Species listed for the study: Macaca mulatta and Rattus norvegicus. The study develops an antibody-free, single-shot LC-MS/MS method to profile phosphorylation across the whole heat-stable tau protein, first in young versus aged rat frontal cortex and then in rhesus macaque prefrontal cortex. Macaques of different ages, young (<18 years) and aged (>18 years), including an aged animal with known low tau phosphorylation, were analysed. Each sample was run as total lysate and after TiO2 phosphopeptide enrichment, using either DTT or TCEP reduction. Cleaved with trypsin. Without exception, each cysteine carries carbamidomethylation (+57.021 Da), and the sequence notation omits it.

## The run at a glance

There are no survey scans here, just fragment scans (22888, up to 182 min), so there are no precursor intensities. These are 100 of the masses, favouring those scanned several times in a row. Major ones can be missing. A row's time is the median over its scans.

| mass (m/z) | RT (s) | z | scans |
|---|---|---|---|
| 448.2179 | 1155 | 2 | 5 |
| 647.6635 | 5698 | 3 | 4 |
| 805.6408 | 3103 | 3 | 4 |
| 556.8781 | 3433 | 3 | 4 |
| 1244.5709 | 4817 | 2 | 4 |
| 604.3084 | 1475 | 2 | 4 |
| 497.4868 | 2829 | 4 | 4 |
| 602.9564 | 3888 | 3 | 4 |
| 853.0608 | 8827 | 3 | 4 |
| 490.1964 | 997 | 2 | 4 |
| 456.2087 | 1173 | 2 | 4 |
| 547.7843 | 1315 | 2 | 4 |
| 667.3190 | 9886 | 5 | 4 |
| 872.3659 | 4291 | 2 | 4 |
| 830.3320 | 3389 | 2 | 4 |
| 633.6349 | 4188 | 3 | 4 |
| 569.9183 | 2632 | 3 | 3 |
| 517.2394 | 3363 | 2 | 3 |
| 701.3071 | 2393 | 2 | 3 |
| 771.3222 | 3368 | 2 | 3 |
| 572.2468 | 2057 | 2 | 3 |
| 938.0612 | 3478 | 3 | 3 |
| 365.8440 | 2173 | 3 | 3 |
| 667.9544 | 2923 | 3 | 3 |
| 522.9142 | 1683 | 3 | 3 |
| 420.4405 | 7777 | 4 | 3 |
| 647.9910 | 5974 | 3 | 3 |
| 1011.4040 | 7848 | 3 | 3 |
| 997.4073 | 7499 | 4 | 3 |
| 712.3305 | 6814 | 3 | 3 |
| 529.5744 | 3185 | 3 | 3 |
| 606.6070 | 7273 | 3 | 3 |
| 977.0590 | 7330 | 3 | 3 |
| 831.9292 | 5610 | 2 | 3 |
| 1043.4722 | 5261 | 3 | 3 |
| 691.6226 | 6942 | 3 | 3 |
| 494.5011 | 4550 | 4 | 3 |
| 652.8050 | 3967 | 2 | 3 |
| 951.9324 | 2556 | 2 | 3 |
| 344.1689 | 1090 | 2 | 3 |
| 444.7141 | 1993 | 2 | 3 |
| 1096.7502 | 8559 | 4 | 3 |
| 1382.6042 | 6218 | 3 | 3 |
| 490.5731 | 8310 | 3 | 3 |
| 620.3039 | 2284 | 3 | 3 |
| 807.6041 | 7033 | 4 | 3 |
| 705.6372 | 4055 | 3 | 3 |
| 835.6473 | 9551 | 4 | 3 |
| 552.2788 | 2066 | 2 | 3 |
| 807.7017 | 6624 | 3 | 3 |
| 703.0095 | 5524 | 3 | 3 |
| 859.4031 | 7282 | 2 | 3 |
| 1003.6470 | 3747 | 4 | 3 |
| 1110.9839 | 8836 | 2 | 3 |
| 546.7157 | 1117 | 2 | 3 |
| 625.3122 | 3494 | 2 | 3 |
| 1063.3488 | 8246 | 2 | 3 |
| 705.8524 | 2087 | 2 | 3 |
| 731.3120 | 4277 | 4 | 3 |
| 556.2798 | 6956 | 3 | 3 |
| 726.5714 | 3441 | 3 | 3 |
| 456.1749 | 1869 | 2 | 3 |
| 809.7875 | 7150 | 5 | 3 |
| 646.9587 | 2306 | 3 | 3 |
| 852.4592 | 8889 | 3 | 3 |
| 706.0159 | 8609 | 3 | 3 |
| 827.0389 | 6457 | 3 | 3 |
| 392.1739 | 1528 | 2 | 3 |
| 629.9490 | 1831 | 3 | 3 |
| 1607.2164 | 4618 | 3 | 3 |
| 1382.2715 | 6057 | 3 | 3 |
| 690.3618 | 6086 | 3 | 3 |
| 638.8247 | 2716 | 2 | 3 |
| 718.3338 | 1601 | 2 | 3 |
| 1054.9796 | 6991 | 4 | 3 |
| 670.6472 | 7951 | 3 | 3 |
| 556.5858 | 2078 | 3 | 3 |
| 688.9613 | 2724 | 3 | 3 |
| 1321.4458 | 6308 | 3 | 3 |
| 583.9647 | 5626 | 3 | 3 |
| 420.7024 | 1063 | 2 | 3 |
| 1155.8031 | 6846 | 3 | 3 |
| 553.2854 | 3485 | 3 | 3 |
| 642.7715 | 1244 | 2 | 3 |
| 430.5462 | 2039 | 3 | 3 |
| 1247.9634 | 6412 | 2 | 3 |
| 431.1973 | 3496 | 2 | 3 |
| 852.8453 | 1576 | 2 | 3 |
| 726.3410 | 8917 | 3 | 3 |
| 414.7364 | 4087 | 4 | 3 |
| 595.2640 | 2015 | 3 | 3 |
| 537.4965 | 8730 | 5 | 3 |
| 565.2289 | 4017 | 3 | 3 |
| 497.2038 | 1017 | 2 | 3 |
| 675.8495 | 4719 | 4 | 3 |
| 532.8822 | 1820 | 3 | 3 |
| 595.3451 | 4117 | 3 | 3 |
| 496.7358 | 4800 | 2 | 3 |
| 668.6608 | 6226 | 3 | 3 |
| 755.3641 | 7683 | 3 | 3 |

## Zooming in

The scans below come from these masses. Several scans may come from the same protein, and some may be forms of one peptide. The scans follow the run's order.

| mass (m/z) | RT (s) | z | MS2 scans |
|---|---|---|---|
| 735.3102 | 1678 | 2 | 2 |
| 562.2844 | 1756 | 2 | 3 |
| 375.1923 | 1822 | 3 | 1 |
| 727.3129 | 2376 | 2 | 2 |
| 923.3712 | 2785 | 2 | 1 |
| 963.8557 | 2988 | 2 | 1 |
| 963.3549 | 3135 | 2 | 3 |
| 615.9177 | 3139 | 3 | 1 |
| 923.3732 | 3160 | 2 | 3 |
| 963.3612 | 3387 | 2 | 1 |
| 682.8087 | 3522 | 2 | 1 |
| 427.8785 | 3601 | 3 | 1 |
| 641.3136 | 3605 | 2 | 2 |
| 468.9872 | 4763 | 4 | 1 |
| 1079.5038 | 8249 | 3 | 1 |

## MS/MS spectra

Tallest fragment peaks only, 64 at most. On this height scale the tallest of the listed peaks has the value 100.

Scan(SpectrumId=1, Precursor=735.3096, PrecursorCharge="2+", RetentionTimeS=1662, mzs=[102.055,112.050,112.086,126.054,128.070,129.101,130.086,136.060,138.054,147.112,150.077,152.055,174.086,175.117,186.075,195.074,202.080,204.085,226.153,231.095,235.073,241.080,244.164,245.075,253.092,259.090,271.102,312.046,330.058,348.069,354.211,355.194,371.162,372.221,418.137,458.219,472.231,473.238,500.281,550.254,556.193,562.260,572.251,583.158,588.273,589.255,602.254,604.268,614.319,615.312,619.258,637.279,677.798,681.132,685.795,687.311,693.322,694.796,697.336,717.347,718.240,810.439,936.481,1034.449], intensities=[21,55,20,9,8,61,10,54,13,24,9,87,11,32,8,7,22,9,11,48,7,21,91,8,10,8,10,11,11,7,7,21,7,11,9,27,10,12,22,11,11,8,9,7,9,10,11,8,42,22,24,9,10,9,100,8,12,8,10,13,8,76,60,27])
Fragment ions: 147.112 [y1] | 244.164 [y2] | 372.221 [y3] | 500.281 [y4] | 614.319 [y5] | 810.439 [y7] | 1034.449 [y9] | 202.080 [b2] | 129.101 [y1-H2O] | 130.086 [y1-NH3] | 226.153 [y2-H2O] | 354.211 [y3-H2O] | 355.194 [y3-NH3] | 936.481 [y9-H3PO4] | 271.102 [b3-H2O] | 418.137 [b4-H2O] | 174.086 [a2] | 371.162 [internal-NQQ]
Match: NSSM[Oxidation]GS[Phospho]PVNQQPK
Conf.: 99%
Source protein: Family with sequence similarity 219, member A (Fam219a, D4AAI7, Rattus norvegicus)

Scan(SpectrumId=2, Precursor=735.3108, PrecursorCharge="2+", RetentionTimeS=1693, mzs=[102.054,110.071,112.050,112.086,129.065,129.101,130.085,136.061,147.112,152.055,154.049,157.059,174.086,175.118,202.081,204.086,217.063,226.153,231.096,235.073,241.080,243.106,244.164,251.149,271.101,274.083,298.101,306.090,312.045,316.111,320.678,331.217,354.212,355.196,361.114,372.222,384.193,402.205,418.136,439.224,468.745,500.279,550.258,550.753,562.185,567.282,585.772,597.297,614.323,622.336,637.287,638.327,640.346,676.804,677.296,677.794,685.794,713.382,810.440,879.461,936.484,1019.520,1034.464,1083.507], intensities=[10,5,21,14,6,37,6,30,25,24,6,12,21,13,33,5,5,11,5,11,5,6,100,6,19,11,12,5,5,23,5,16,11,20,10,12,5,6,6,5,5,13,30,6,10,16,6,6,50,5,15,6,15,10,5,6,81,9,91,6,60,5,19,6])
The same precursor as scan 1. The peaks in common include that scan's b2, y1, y2, y3, y4, y5, y7 and y9.
Fragment ions: 147.112 [y1] | 244.164 [y2] | 372.222 [y3] | 500.279 [y4] | 614.323 [y5] | 713.382 [y6] | 810.440 [y7] | 1034.464 [y9] | 202.081 [b2] | 129.101 [y1-H2O] | 130.085 [y1-NH3] | 226.153 [y2-H2O] | 354.212 [y3-H2O] | 355.196 [y3-NH3] | 597.297 [y5-NH3] | 879.461 [y8-H3PO4] | 936.484 [y9-H3PO4] | 468.745 [y9-H3PO4(2+)] | 1083.507 [y10-H3PO4] | 585.772 [y11-H3PO4(2+)] | 271.101 [b3-H2O] | 418.136 [b4-H2O] | 562.185 [b6-H3PO4] | 174.086 [a2] | 217.063 [internal-SM[Oxidation]-H2O] | 235.073 [internal-SM[Oxidation]] | 243.106 [internal-NQ] | 439.224 [internal-PVNQ] | 567.282 [internal-PVNQQ]
Match: NSSM[Oxidation]GS[Phospho]PVNQQPK
Conf.: 99%
Source protein: Family with sequence similarity 219, member A (Fam219a, D4AAI7, Rattus norvegicus)

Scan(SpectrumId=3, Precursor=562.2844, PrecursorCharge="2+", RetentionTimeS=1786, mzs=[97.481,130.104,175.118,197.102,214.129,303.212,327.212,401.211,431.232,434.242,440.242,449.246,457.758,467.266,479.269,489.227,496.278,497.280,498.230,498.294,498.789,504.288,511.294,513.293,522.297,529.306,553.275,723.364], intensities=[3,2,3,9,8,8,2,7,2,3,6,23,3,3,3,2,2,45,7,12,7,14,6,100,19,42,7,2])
Fragment ions: 303.212 [y2] | 529.306 [y4] | 214.129 [b2] | 327.212 [b3] | 489.227 [b8(2+)] | 511.294 [y4-H2O] | 197.102 [b2-NH3] | 497.280 [b5-H3PO4] | 440.242 [b8-H3PO4(2+)] | 513.293 [precursor-H3PO4(2+)] | 553.275 [precursor-H2O(2+)]
Match: GRIST[Phospho]PERK
Conf.: 90%
Not ruled out: GRIS[Phospho]TPERK (prob. 5%)
These differ only in where the modification sits.
Source protein: Microtubule-associated protein (EGK_04746, G7N8T0, Macaca mulatta)

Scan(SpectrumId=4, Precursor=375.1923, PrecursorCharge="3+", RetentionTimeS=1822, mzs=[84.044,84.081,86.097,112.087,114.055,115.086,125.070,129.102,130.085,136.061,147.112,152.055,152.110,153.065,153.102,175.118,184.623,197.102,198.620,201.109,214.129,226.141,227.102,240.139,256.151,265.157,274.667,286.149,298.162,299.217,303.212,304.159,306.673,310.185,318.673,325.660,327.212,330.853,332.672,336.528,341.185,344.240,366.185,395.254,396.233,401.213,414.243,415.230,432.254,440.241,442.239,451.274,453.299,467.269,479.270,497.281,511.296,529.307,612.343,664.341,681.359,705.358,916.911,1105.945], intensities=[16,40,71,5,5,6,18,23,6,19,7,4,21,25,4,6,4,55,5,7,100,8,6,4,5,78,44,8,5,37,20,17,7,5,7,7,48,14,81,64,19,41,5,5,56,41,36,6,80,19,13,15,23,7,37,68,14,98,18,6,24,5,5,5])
The same neutral mass as scan 3, at another charge. Recurring here: scan 3's b2, b3, y2 and y4.
Fragment ions: 147.112 [y1] | 303.212 [y2] | 152.110 [y2(2+)] | 432.254 [y3] | 529.307 [y4] | 265.157 [y4(2+)] | 214.129 [b2] | 327.212 [b3] | 414.243 [b4] | 129.102 [y1-H2O] | 130.085 [y1-NH3] | 415.230 [y3-NH3] | 511.296 [y4-H2O] | 256.151 [y4-H2O(2+)] | 612.343 [y5-H3PO4] | 306.673 [y5-H3PO4(2+)] | 197.102 [b2-NH3] | 310.185 [b3-NH3] | 396.233 [b4-H2O] | 198.620 [b4-H2O(2+)] | 497.281 [b5-H3PO4] | 440.241 [b8-H3PO4(2+)] | 299.217 [a3] | 227.102 [internal-PE] | 286.149 [internal-ER] | 84.044 [imm. E-H2O] | 84.081 [imm. K-NH3] | 86.097 [imm. L/I] | 112.087 [imm. R-NH3]
Match: GRIST[Phospho]PERK
Conf.: 95%
Source protein: Microtubule-associated protein (EGK_04746, G7N8T0, Macaca mulatta)

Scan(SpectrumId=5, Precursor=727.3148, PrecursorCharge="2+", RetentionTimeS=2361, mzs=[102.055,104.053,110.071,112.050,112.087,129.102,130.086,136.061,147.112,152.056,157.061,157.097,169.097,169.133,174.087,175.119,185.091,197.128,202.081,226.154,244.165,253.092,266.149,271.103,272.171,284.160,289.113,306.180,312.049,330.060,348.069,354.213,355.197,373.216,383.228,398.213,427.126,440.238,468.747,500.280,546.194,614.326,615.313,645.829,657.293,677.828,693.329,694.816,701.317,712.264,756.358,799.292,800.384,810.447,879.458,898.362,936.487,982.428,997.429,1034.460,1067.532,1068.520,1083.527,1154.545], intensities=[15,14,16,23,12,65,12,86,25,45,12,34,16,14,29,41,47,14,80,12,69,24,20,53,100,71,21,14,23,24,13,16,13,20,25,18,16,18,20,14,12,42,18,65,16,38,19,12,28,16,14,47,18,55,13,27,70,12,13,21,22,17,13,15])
Relative to scan 1, the neutral mass is about 15.99 Da lighter. Recurring here: scan 1's b2, y1, y2, y4, y5, y7 and y9.
Fragment ions: 147.112 [y1] | 244.165 [y2] | 500.280 [y4] | 614.326 [y5] | 810.447 [y7] | 1034.460 [y9] | 202.081 [b2] | 289.113 [b3] | 129.102 [y1-H2O] | 130.086 [y1-NH3] | 226.154 [y2-H2O] | 354.213 [y3-H2O] | 355.197 [y3-NH3] | 879.458 [y8-H3PO4] | 440.238 [y8-H3PO4(2+)] | 936.487 [y9-H3PO4] | 468.747 [y9-H3PO4(2+)] | 1067.532 [y10-H3PO4] | 271.103 [b3-H2O] | 546.194 [b6-H3PO4] | 174.087 [a2] | 104.053 [imm. M]
Match: NSSMGS[Phospho]PVNQQPK
Conf.: 90%
Source protein: Family with sequence similarity 219, member A (Fam219a, D4AAI7, Rattus norvegicus)

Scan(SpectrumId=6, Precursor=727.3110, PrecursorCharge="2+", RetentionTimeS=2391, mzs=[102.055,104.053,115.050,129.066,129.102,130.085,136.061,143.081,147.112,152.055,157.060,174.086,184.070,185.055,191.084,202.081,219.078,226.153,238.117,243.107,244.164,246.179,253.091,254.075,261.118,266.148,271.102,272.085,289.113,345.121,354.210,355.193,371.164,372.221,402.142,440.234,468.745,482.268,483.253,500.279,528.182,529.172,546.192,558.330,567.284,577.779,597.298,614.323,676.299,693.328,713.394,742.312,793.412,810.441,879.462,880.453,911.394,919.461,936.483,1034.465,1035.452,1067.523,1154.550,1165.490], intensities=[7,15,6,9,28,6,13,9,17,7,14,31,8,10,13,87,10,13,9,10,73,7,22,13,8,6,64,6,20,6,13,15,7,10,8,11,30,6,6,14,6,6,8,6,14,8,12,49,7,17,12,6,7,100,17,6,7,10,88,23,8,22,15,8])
Same precursor as scan 5. The peaks in common include that scan's b2, b3, y1, y2, y4, y5, y7 and y9.
Fragment ions: 147.112 [y1] | 244.164 [y2] | 372.221 [y3] | 500.279 [y4] | 614.323 [y5] | 713.394 [y6] | 810.441 [y7] | 1034.465 [y9] | 1165.490 [y10] | 202.081 [b2] | 289.113 [b3] | 129.102 [y1-H2O] | 130.085 [y1-NH3] | 226.153 [y2-H2O] | 354.210 [y3-H2O] | 355.193 [y3-NH3] | 482.268 [y4-H2O] | 483.253 [y4-NH3] | 597.298 [y5-NH3] | 793.412 [y7-NH3] | 879.462 [y8-H3PO4] | 440.234 [y8-H3PO4(2+)] | 936.483 [y9-H3PO4] | 468.745 [y9-H3PO4(2+)] | 1067.523 [y10-H3PO4] | 1154.550 [y11-H3PO4] | 577.779 [y11-H3PO4(2+)] | 184.070 [b2-H2O] | 185.055 [b2-NH3] | 271.102 [b3-H2O] | 272.085 [b3-NH3] | 402.142 [b4-H2O] | 546.192 [b6-H3PO4] | 742.312 [b8-H3PO4] | 174.086 [a2] | 261.118 [a3] | 191.084 [internal-SM-CO] | 219.078 [internal-SM] | 243.107 [internal-NQ] | 371.164 [internal-NQQ] | 567.284 [internal-PVNQQ] | 104.053 [imm. M]
Match: NSSMGS[Phospho]PVNQQPK
Conf.: 99%
Source protein: Family with sequence similarity 219, member A (Fam219a, D4AAI7, Rattus norvegicus)

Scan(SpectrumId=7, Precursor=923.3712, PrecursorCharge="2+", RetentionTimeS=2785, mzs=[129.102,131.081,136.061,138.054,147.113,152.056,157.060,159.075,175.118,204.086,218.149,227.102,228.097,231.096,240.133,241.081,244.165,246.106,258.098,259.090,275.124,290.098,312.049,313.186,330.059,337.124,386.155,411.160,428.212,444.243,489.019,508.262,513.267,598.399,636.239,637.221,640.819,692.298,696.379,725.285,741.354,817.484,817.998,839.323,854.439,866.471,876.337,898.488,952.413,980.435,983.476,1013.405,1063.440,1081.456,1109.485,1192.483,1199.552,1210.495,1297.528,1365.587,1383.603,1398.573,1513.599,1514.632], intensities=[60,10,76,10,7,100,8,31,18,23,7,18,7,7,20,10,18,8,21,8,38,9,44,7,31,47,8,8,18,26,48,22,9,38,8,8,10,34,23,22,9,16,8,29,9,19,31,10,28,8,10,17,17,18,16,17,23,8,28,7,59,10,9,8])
Fragment ions: 147.113 [y1] | 244.165 [y2] | 411.160 [y3] | 725.285 [y6] | 839.323 [y7] | 952.413 [y8] | 1081.456 [y9] | 1210.495 [y10] | 1297.528 [y11] | 1398.573 [y12] | 1513.599 [y13] | 159.075 [b2] | 246.106 [b3] | 636.239 [b7] | 1192.483 [b12] | 129.102 [y1-H2O] | 313.186 [y3-H3PO4] | 428.212 [y4-H3PO4] | 637.221 [y5-NH3] | 741.354 [y7-H3PO4] | 854.439 [y8-H3PO4] | 983.476 [y9-H3PO4] | 1063.440 [y9-H2O] | 1199.552 [y11-H3PO4] | 228.097 [b3-H2O] | 131.081 [a2] | 290.098 [internal-SSD]
Match: SASSDTSEELNAQDS[Phospho]PK
Conf.: 99%
Source protein: Na(+)/H(+) exchange regulatory cofactor NHE-RF1 (Nherf1, Q9JJ19, Rattus norvegicus)

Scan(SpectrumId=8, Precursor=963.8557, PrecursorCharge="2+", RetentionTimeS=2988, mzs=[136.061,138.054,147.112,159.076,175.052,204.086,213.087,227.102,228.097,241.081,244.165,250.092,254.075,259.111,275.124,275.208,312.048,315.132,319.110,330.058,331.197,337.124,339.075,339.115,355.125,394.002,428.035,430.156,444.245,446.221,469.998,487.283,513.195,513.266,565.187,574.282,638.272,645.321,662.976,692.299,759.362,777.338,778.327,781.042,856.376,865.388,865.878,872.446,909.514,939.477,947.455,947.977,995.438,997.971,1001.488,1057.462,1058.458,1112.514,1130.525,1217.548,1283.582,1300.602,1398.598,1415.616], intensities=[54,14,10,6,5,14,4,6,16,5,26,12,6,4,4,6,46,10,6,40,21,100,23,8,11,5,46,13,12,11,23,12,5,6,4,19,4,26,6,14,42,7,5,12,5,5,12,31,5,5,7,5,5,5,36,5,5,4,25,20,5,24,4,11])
Fragment ions: 147.112 [y1] | 244.165 [y2] | 331.197 [y3] | 446.221 [y4] | 574.282 [y5] | 645.321 [y6] | 759.362 [y7] | 872.446 [y8] | 1001.488 [y9] | 1130.525 [y10] | 1217.548 [y11] | 1398.598 [y12] | 159.076 [b2] | 1112.514 [y10-H2O] | 1300.602 [y12-H3PO4] | 1415.616 [y13-H3PO4] | 228.097 [b3-H3PO4] | 315.132 [b4-H3PO4] | 430.156 [b5-H3PO4]
Match: SAS[Phospho]SDT[Phospho]SEELNAQDSPK with an M+1 precursor
Conf.: 60%
Not ruled out: SASS[Phospho]DT[Phospho]SEELNAQDSPK with an M+1 precursor (prob. 20%); S[Phospho]ASSDT[Phospho]SEELNAQDSPK with an M+1 precursor (prob. 10%); SAS[Phospho]SDTS[Phospho]EELNAQDSPK with an M+1 precursor (prob. 5%)
These differ only in where the modification sits.
Source protein: Na(+)/H(+) exchange regulatory cofactor NHE-RF1 (Nherf1, Q9JJ19, Rattus norvegicus)

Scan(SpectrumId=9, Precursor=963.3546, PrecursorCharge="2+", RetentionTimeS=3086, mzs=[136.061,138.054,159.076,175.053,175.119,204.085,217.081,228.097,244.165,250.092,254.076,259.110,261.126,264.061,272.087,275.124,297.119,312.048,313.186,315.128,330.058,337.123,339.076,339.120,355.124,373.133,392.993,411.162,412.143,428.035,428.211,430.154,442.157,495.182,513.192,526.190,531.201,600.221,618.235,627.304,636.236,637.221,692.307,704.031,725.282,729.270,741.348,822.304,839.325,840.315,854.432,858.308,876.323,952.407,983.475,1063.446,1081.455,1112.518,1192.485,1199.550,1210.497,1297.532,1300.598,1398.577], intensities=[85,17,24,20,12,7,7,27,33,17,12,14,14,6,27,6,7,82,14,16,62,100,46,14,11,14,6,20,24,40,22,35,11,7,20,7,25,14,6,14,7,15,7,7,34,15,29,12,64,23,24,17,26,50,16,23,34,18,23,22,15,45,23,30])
Relative to scan 7, this peptide measures about 79.97 Da heavier. The peaks in common include that scan's y3, y6, y7, y8, y9, y10, y11 and y12.
Fragment ions: 244.165 [y2] | 411.162 [y3] | 526.190 [y4] | 725.282 [y6] | 839.325 [y7] | 952.407 [y8] | 1081.455 [y9] | 1210.497 [y10] | 1297.532 [y11] | 1398.577 [y12] | 159.076 [b2] | 313.186 [y3-H3PO4] | 428.211 [y4-H3PO4] | 636.236 [y5-H2O] | 637.221 [y5-NH3] | 627.304 [y6-H3PO4] | 741.348 [y7-H3PO4] | 822.304 [y7-NH3] | 854.432 [y8-H3PO4] | 983.475 [y9-H3PO4] | 1063.446 [y9-H2O] | 1112.518 [y10-H3PO4] | 1192.485 [y10-H2O] | 1199.550 [y11-H3PO4] | 1300.598 [y12-H3PO4] | 228.097 [b3-H3PO4] | 315.128 [b4-H3PO4] | 430.154 [b5-H3PO4] | 531.201 [b6-H3PO4] | 618.235 [b7-H3PO4] | 876.323 [b9-H3PO4] | 217.081 [internal-DT]
Match: SAS[Phospho]SDTSEELNAQDS[Phospho]PK
Conf.: 80%
Not ruled out: SASS[Phospho]DTSEELNAQDS[Phospho]PK (prob. 15%)
These differ only in where the modification sits.
Source protein: Na(+)/H(+) exchange regulatory cofactor NHE-RF1 (Nherf1, Q9JJ19, Rattus norvegicus)

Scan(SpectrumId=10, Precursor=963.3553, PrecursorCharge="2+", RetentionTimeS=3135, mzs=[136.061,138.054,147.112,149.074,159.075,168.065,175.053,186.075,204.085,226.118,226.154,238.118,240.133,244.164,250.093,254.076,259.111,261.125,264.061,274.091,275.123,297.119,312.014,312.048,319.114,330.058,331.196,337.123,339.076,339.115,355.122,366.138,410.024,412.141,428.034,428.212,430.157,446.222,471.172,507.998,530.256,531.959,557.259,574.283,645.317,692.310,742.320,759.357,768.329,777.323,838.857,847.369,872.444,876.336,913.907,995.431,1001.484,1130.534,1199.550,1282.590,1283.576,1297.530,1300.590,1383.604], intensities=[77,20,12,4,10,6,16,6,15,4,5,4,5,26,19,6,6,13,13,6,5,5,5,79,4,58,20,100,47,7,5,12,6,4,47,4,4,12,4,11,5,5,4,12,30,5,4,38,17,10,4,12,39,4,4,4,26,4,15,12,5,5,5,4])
Relative to scan 7, this peptide measures about 79.97 Da heavier. Recurring here: scan 7's b2, y1, y2 and y11.
Fragment ions: 147.112 [y1] | 244.164 [y2] | 331.196 [y3] | 446.222 [y4] | 574.283 [y5] | 645.317 [y6] | 759.357 [y7] | 872.444 [y8] | 1001.484 [y9] | 1130.534 [y10] | 1297.530 [y11] | 159.075 [b2] | 226.154 [y2-H2O] | 428.212 [y4-H2O] | 557.259 [y5-NH3] | 1199.550 [y11-H3PO4] | 1300.590 [y12-H3PO4] | 430.157 [b5-H3PO4]
Match: SASS[Phospho]DTS[Phospho]EELNAQDSPK
Conf.: 50%
Not ruled out: SAS[Phospho]SDTS[Phospho]EELNAQDSPK (prob. 40%); S[Phospho]ASSDTS[Phospho]EELNAQDSPK (prob. 5%)
These differ only in where the modification sits.
Source protein: Na(+)/H(+) exchange regulatory cofactor NHE-RF1 (Nherf1, Q9JJ19, Rattus norvegicus)

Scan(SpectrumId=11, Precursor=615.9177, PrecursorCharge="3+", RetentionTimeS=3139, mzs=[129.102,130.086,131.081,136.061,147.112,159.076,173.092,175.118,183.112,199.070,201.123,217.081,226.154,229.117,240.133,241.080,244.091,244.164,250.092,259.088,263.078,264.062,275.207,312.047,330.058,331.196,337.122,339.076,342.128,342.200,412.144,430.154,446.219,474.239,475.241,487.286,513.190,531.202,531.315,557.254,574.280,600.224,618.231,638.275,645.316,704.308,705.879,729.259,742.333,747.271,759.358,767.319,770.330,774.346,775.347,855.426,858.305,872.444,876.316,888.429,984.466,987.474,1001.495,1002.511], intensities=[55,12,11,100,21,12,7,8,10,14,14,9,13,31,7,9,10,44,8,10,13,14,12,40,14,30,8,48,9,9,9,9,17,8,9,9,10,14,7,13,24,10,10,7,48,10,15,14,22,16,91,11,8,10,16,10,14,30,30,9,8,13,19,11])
Fragment ions: 147.112 [y1] | 244.164 [y2] | 331.196 [y3] | 446.219 [y4] | 574.280 [y5] | 645.316 [y6] | 759.358 [y7] | 872.444 [y8] | 159.076 [b2] | 129.102 [y1-H2O] | 130.086 [y1-NH3] | 226.154 [y2-H2O] | 557.254 [y5-NH3] | 742.333 [y7-NH3] | 984.466 [y9-NH3] | 430.154 [b5-H3PO4] | 531.202 [b6-H3PO4] | 618.231 [b7-H3PO4] | 747.271 [b8-H3PO4] | 876.316 [b9-H3PO4] | 131.081 [a2] | 199.070 [internal-DT-H2O] | 217.081 [internal-DT] | 241.080 [internal-EE-H2O] | 244.091 [internal-QD] | 259.088 [internal-EE]
Match: SASS[Phospho]DTSEELNAQDSPK
Conf.: 40%
Not ruled out: SAS[Phospho]SDTSEELNAQDSPK (prob. 30%); SASSDT[Phospho]SEELNAQDSPK (prob. 10%); SASSDTS[Phospho]EELNAQDSPK (prob. 10%)
These differ only in where the modification sits.
Source protein: Na(+)/H(+) exchange regulatory cofactor NHE-RF1 (Nherf1, Q9JJ19, Rattus norvegicus)

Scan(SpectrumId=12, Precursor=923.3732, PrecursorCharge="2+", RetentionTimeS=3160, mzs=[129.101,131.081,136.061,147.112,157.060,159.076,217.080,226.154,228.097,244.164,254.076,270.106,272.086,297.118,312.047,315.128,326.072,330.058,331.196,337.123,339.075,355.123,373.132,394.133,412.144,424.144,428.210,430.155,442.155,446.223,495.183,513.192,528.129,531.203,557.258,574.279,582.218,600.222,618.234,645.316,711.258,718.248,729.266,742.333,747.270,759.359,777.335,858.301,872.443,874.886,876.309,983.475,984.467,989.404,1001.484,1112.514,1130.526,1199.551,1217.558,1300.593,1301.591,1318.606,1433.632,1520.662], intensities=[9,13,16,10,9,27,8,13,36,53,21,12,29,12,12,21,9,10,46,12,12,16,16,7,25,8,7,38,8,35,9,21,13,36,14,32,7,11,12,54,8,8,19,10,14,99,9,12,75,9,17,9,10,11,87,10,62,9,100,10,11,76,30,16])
Same precursor as scan 7, but 6 min later. A modification may sit on another residue here, which would move the fragments between the two sites. Recurring here: that scan's b2, y1 and y2.
Fragment ions: 147.112 [y1] | 244.164 [y2] | 331.196 [y3] | 446.223 [y4] | 574.279 [y5] | 645.316 [y6] | 759.359 [y7] | 872.443 [y8] | 1001.484 [y9] | 1130.526 [y10] | 1217.558 [y11] | 1318.606 [y12] | 1433.632 [y13] | 1520.662 [y14] | 159.076 [b2] | 326.072 [b3] | 528.129 [b5] | 129.101 [y1-H2O] | 226.154 [y2-H2O] | 428.210 [y4-H2O] | 557.258 [y5-NH3] | 742.333 [y7-NH3] | 983.475 [y9-H2O] | 1112.514 [y10-H2O] | 1199.551 [y11-H2O] | 1300.593 [y12-H2O] | 228.097 [b3-H3PO4] | 315.128 [b4-H3PO4] | 430.155 [b5-H3PO4] | 531.203 [b6-H3PO4] | 618.234 [b7-H3PO4] | 747.270 [b8-H3PO4] | 876.309 [b9-H3PO4] | 989.404 [b10-H3PO4] | 131.081 [a2] | 217.080 [internal-DT] | 1301.591 [y12-H2O iso1]
Match: SAS[Phospho]SDTSEELNAQDSPK
Conf.: 95%
Source protein: Na(+)/H(+) exchange regulatory cofactor NHE-RF1 (Nherf1, Q9JJ19, Rattus norvegicus)

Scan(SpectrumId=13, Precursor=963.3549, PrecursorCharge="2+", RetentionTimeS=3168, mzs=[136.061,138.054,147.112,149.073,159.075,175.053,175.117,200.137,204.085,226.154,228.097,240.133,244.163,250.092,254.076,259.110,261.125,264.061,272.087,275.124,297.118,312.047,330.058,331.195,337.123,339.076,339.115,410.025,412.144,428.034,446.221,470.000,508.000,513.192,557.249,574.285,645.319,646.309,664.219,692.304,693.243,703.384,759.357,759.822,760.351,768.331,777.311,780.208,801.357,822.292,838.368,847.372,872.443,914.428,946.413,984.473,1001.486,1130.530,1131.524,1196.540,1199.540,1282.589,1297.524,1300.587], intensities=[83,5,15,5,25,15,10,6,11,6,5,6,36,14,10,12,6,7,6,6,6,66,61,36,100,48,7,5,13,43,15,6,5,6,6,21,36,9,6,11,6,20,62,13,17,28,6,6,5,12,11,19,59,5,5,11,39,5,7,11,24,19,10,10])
Compared with scan 12, this peptide measures about 79.96 Da heavier. Shared peaks include that scan's y3, y4, y5, y6, y7, y8, y9 and y10. Shifted by that mass: that scan's y11 to 1297.524.
Fragment ions: 147.112 [y1] | 244.163 [y2] | 331.195 [y3] | 446.221 [y4] | 574.285 [y5] | 645.319 [y6] | 759.357 [y7] | 872.443 [y8] | 1001.486 [y9] | 1130.530 [y10] | 1297.524 [y11] | 159.075 [b2] | 226.154 [y2-H2O] | 557.249 [y5-NH3] | 984.473 [y9-NH3] | 1199.540 [y11-H3PO4] | 1300.587 [y12-H3PO4] | 228.097 [b3-H3PO4] | 1131.524 [y10 iso1]
Match: SAS[Phospho]SDTS[Phospho]EELNAQDSPK
Conf.: 50%
Not ruled out: SASS[Phospho]DTS[Phospho]EELNAQDSPK (prob. 40%)
These differ only in where the modification sits.
Source protein: Na(+)/H(+) exchange regulatory cofactor NHE-RF1 (Nherf1, Q9JJ19, Rattus norvegicus)

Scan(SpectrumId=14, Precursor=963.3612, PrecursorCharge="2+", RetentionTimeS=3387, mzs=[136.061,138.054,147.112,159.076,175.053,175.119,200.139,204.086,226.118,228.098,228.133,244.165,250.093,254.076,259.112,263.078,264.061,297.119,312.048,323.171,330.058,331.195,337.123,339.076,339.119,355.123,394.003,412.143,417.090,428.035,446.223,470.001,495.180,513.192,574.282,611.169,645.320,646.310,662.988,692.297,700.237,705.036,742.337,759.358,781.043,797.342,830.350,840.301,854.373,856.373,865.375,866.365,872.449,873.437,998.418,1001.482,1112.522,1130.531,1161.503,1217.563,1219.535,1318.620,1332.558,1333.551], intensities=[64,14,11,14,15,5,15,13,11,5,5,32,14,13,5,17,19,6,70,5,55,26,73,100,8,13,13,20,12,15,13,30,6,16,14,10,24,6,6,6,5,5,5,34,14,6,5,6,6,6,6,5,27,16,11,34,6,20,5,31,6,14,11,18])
Relative to scan 12, the neutral mass is about 79.98 Da heavier. The peaks in common include that scan's y5, y6, y7, y8, y9, y10, y11 and y12.
Fragment ions: 147.112 [y1] | 244.165 [y2] | 331.195 [y3] | 446.223 [y4] | 574.282 [y5] | 645.320 [y6] | 759.358 [y7] | 872.449 [y8] | 1001.482 [y9] | 1130.531 [y10] | 1217.563 [y11] | 1318.620 [y12] | 159.076 [b2] | 742.337 [y7-NH3] | 1112.522 [y10-H2O] | 228.098 [b3-H3PO4] | 611.169 [b6-H3PO4]
Match: SAS[Phospho]S[Phospho]DTSEELNAQDSPK
Conf.: 85%
Not ruled out: S[Phospho]ASS[Phospho]DTSEELNAQDSPK (prob. 5%)
These differ only in where the modification sits.
Source protein: Na(+)/H(+) exchange regulatory cofactor NHE-RF1 (Nherf1, Q9JJ19, Rattus norvegicus)

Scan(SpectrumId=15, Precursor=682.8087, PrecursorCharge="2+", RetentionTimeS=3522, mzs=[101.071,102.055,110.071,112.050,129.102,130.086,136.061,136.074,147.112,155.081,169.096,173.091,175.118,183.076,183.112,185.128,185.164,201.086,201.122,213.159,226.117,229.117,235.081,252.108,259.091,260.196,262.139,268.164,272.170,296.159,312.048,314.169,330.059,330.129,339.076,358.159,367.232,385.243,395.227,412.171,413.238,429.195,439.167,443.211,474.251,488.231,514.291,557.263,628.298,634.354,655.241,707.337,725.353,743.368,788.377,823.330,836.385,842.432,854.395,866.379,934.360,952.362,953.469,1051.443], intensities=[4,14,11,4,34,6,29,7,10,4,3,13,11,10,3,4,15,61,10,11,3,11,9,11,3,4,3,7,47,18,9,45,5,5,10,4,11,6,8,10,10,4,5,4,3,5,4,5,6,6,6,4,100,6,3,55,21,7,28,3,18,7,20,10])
Fragment ions: 175.118 [y1] | 272.170 [y2] | 439.167 [y3] | 655.241 [y5] | 823.330 [y7] | 412.171 [y7(2+)] | 1051.443 [y9] | 201.086 [b2] | 314.169 [b3] | 413.238 [b4] | 557.263 [y5-H3PO4] | 628.298 [y6-H3PO4] | 725.353 [y7-H3PO4] | 854.395 [y8-H3PO4] | 934.360 [y8-H2O] | 953.469 [y9-H3PO4] | 183.076 [b2-H2O] | 296.159 [b3-H2O] | 395.227 [b4-H2O] | 102.055 [a1] | 173.091 [a2] | 385.243 [a4] | 169.096 [internal-PA] | 185.128 [internal-AL] | 185.164 [internal-LV-CO] | 201.122 [internal-VE-CO] | 213.159 [internal-LV] | 229.117 [internal-VE]
Match: EALVEPASES[Phospho]PR
Conf.: 98%
Source protein: Na(+)/H(+) exchange regulatory cofactor NHE-RF1 (Nherf1, Q9JJ19, Rattus norvegicus)

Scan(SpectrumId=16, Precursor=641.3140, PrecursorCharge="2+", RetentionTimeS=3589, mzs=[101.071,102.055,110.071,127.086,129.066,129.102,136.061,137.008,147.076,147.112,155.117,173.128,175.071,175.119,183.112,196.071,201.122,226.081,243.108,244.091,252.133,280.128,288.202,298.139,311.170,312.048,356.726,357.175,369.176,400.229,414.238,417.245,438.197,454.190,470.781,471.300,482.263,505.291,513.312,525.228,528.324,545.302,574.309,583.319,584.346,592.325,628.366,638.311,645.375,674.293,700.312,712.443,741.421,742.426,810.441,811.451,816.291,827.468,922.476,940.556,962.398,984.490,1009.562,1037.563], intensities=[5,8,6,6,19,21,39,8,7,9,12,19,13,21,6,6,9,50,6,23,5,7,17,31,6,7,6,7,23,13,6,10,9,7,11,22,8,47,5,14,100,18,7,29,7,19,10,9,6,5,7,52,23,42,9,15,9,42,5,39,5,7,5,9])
Fragment ions: 147.112 [y1] | 471.300 [y4] | 528.324 [y5] | 712.443 [y7] | 356.726 [y7(2+)] | 827.468 [y8] | 414.238 [y8(2+)] | 940.556 [y9] | 470.781 [y9(2+)] | 175.071 [b2] | 129.102 [y1-H2O] | 810.441 [y8-NH3] | 505.291 [y10-H3PO4(2+)] | 244.091 [b3-H3PO4] | 357.175 [b4-H3PO4] | 147.076 [a2] | 592.325 [precursor-H3PO4(2+)]
Match: SSS[Phospho]LDALGPARK
Conf.: 99%
Source protein: Similar to human chromosome 1 open reading frame 198 (C19h1orf198, D3ZY47, Rattus norvegicus)

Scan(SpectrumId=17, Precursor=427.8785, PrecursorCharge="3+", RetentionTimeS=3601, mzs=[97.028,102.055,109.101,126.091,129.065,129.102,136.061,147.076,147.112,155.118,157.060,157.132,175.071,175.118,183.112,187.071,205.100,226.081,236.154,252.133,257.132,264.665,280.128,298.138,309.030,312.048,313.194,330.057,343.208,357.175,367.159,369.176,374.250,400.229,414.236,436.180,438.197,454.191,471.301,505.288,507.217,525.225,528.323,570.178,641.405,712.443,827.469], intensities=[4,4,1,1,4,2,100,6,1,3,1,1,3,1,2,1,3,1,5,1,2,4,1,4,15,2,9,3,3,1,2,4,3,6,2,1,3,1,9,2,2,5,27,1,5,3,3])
Same neutral mass as scan 16, in a different charge state and at about the same time. Recurring here: scan 16's b2, y1, y4, y5, y7, y8 and y8(2+).
Fragment ions: 147.112 [y1] | 374.250 [y3] | 471.301 [y4] | 236.154 [y4(2+)] | 528.323 [y5] | 264.665 [y5(2+)] | 641.405 [y6] | 712.443 [y7] | 827.469 [y8] | 414.236 [y8(2+)] | 175.071 [b2] | 570.178 [b5] | 129.102 [y1-H2O] | 505.288 [y10-H3PO4(2+)] | 157.060 [b2-H2O] | 357.175 [b4-H3PO4] | 147.076 [a2]
Match: SSS[Phospho]LDALGPARK
Conf.: 90%
Source protein: Similar to human chromosome 1 open reading frame 198 (C19h1orf198, D3ZY47, Rattus norvegicus)

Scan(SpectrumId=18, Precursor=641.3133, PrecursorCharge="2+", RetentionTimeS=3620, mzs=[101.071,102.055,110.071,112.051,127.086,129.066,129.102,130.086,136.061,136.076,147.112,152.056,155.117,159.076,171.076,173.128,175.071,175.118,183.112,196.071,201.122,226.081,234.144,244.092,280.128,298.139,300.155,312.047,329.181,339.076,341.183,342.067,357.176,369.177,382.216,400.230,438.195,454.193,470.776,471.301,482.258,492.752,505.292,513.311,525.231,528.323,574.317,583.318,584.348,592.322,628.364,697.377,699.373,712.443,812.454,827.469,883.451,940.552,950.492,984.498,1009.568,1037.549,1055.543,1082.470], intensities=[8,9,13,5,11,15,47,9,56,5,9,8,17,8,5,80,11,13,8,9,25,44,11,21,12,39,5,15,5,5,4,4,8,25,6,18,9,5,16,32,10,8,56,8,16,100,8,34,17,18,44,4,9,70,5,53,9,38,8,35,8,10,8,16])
The same precursor as scan 16. The peaks in common include that scan's b2, y1, y4, y5, y7, y8, y9 and y9(2+).
Fragment ions: 147.112 [y1] | 471.301 [y4] | 528.323 [y5] | 712.443 [y7] | 827.469 [y8] | 940.552 [y9] | 470.776 [y9(2+)] | 175.071 [b2] | 342.067 [b3] | 129.102 [y1-H2O] | 130.086 [y1-NH3] | 1009.568 [y10-H3PO4] | 505.292 [y10-H3PO4(2+)] | 244.092 [b3-H3PO4] | 357.176 [b4-H3PO4] | 592.322 [precursor-H3PO4(2+)] | 300.155 [internal-LDA] | 382.216 [internal-GPAR]
Match: SSS[Phospho]LDALGPARK
Conf.: 98%
Source protein: Similar to human chromosome 1 open reading frame 198 (C19h1orf198, D3ZY47, Rattus norvegicus)

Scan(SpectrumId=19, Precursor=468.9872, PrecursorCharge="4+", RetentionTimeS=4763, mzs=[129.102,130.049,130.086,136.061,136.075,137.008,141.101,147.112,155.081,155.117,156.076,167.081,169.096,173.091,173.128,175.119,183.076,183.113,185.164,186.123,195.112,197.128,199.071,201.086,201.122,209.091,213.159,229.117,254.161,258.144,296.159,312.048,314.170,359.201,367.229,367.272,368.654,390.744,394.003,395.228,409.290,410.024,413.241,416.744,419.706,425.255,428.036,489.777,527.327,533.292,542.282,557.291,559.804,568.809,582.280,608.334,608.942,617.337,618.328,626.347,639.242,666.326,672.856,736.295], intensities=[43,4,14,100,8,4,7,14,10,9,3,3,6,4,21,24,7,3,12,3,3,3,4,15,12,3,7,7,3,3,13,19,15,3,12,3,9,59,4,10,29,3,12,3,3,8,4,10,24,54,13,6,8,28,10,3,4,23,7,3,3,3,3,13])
Against scan 15, the neutral mass is about 508.32 Da heavier. Shared peaks include that scan's b2, b3, b4 and y1. Moved by the same mass, divided by the ion's charge: that scan's y7(2+) to 666.326 (y12(2+) here).
Fragment ions: 175.119 [y1] | 527.327 [y5] | 390.744 [y7(2+)] | 582.280 [y10(2+)] | 666.326 [y12(2+)] | 201.086 [b2] | 314.170 [b3] | 413.241 [b4] | 542.282 [b5] | 425.255 [y8-H3PO4(2+)] | 489.777 [y9-H3PO4(2+)] | 533.292 [y10-H3PO4(2+)] | 568.809 [y11-H3PO4(2+)] | 617.337 [y12-H3PO4(2+)] | 183.076 [b2-H2O] | 296.159 [b3-H2O] | 395.228 [b4-H2O] | 173.091 [a2] | 141.101 [internal-PA-CO] | 169.096 [internal-PA] | 185.164 [internal-LV-CO] | 201.122 [internal-VE-CO] | 213.159 [internal-LV] | 229.117 [internal-VE] | 254.161 [internal-PR]
Match: EALVEPASES[Phospho]PRPALAR
Conf.: 99%
Source protein: Na(+)/H(+) exchange regulatory cofactor NHE-RF1 (Nherf1, Q9JJ19, Rattus norvegicus)

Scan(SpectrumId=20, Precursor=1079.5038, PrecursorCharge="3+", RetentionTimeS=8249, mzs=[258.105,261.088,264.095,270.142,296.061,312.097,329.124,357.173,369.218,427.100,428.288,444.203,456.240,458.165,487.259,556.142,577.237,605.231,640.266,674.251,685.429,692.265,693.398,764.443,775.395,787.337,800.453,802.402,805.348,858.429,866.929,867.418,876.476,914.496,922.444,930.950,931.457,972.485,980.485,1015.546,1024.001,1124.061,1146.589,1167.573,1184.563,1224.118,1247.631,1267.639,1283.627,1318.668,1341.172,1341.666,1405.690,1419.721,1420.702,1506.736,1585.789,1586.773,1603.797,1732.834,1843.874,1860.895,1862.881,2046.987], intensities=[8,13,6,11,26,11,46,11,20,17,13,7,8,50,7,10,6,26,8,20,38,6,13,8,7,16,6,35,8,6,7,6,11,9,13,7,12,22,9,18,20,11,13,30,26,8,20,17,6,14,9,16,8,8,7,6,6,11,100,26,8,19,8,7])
Fragment ions: 428.288 [y4] | 685.429 [y6] | 800.453 [y7] | 914.496 [y8] | 1015.546 [y9] | 1146.589 [y10] | 1247.631 [y11] | 1318.668 [y12] | 1419.721 [y13] | 1506.736 [y14] | 1603.797 [y15] | 802.402 [y15(2+)] | 1732.834 [y16] | 866.929 [y16(2+)] | 1860.895 [y17] | 930.950 [y17(2+)] | 980.485 [y18(2+)] | 2046.987 [y19] | 1024.001 [y19(2+)] | 1124.061 [y21(2+)] | 1167.573 [y22(2+)] | 1224.118 [y23(2+)] | 1267.639 [y24(2+)] | 1341.172 [y25(2+)] | 1405.690 [y26(2+)] | 296.061 [b2] | 427.100 [b3] | 556.142 [b4] | 1585.789 [y15-H2O] | 1586.773 [y15-NH3] | 1843.874 [y17-NH3] | 922.444 [y17-NH3(2+)] | 329.124 [b3-H3PO4] | 458.165 [b4-H3PO4] | 605.231 [b5-H3PO4] | 692.265 [b6-H3PO4] | 805.348 [b7-H3PO4] | 258.105 [internal-QE] | 261.088 [internal-ME] | 357.173 [internal-VQE] | 444.203 [internal-SVQE] | 931.457 [y17(2+) iso1] | 1341.666 [y25(2+) iso1]
Match: S[Phospho]QMEFSISSLSVQEPSTATMTNDTRPLAK
Conf.: 99%
Source protein: Similar to human chromosome 1 open reading frame 198 (C19h1orf198, D3ZY47, Rattus norvegicus)

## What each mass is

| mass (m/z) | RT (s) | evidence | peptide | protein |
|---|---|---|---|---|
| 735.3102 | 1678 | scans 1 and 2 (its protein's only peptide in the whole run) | NSSM[Oxidation]GS[Phospho]PVNQQPK | Fam219a (rests on one peptide) |
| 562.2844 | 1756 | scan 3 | GRIST[Phospho]PERK (site uncertain) | Microtubule-associated protein (G7N8T0) |
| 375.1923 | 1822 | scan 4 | GRIST[Phospho]PERK | Microtubule-associated protein (G7N8T0) |
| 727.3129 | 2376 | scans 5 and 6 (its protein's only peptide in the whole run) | NSSMGS[Phospho]PVNQQPK | Fam219a (rests on one peptide) |
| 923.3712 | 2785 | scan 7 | SASSDTSEELNAQDS[Phospho]PK | Nherf1 |
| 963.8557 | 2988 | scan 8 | SAS[Phospho]SDT[Phospho]SEELNAQDSPK with an M+1 precursor (site uncertain) | Nherf1 |
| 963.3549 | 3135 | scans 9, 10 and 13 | SAS[Phospho]SDTSEELNAQDS[Phospho]PK (site uncertain) | Nherf1 |
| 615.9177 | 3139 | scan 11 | SASS[Phospho]DTSEELNAQDSPK (site uncertain) | Nherf1 |
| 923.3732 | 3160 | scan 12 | SAS[Phospho]SDTSEELNAQDSPK | Nherf1 |
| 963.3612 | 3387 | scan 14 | SAS[Phospho]S[Phospho]DTSEELNAQDSPK (site uncertain) | Nherf1 |
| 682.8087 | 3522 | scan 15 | EALVEPASES[Phospho]PR | Nherf1 |
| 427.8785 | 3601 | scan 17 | SSS[Phospho]LDALGPARK | C19h1orf198 |
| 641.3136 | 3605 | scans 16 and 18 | SSS[Phospho]LDALGPARK | C19h1orf198 |
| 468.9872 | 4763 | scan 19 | EALVEPASES[Phospho]PRPALAR | Nherf1 |
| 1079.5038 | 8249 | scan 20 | S[Phospho]QMEFSISSLSVQEPSTATMTNDTRPLAK | C19h1orf198 |

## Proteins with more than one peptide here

- Scans 7, 8, 9, 10, 11, 12, 13, 14, 15 and 19: 3 peptides of Na(+)/H(+) exchange regulatory cofactor NHE-RF1 (Nherf1, Q9JJ19, Rattus norvegicus). These scans cover residues 268-301 of its 356 residues.
- Scans 16, 17, 18 and 20: 2 peptides of Similar to human chromosome 1 open reading frame 198 (C19h1orf198, D3ZY47, Rattus norvegicus). These scans cover residues 130-158 and 174-185 of its 324 residues.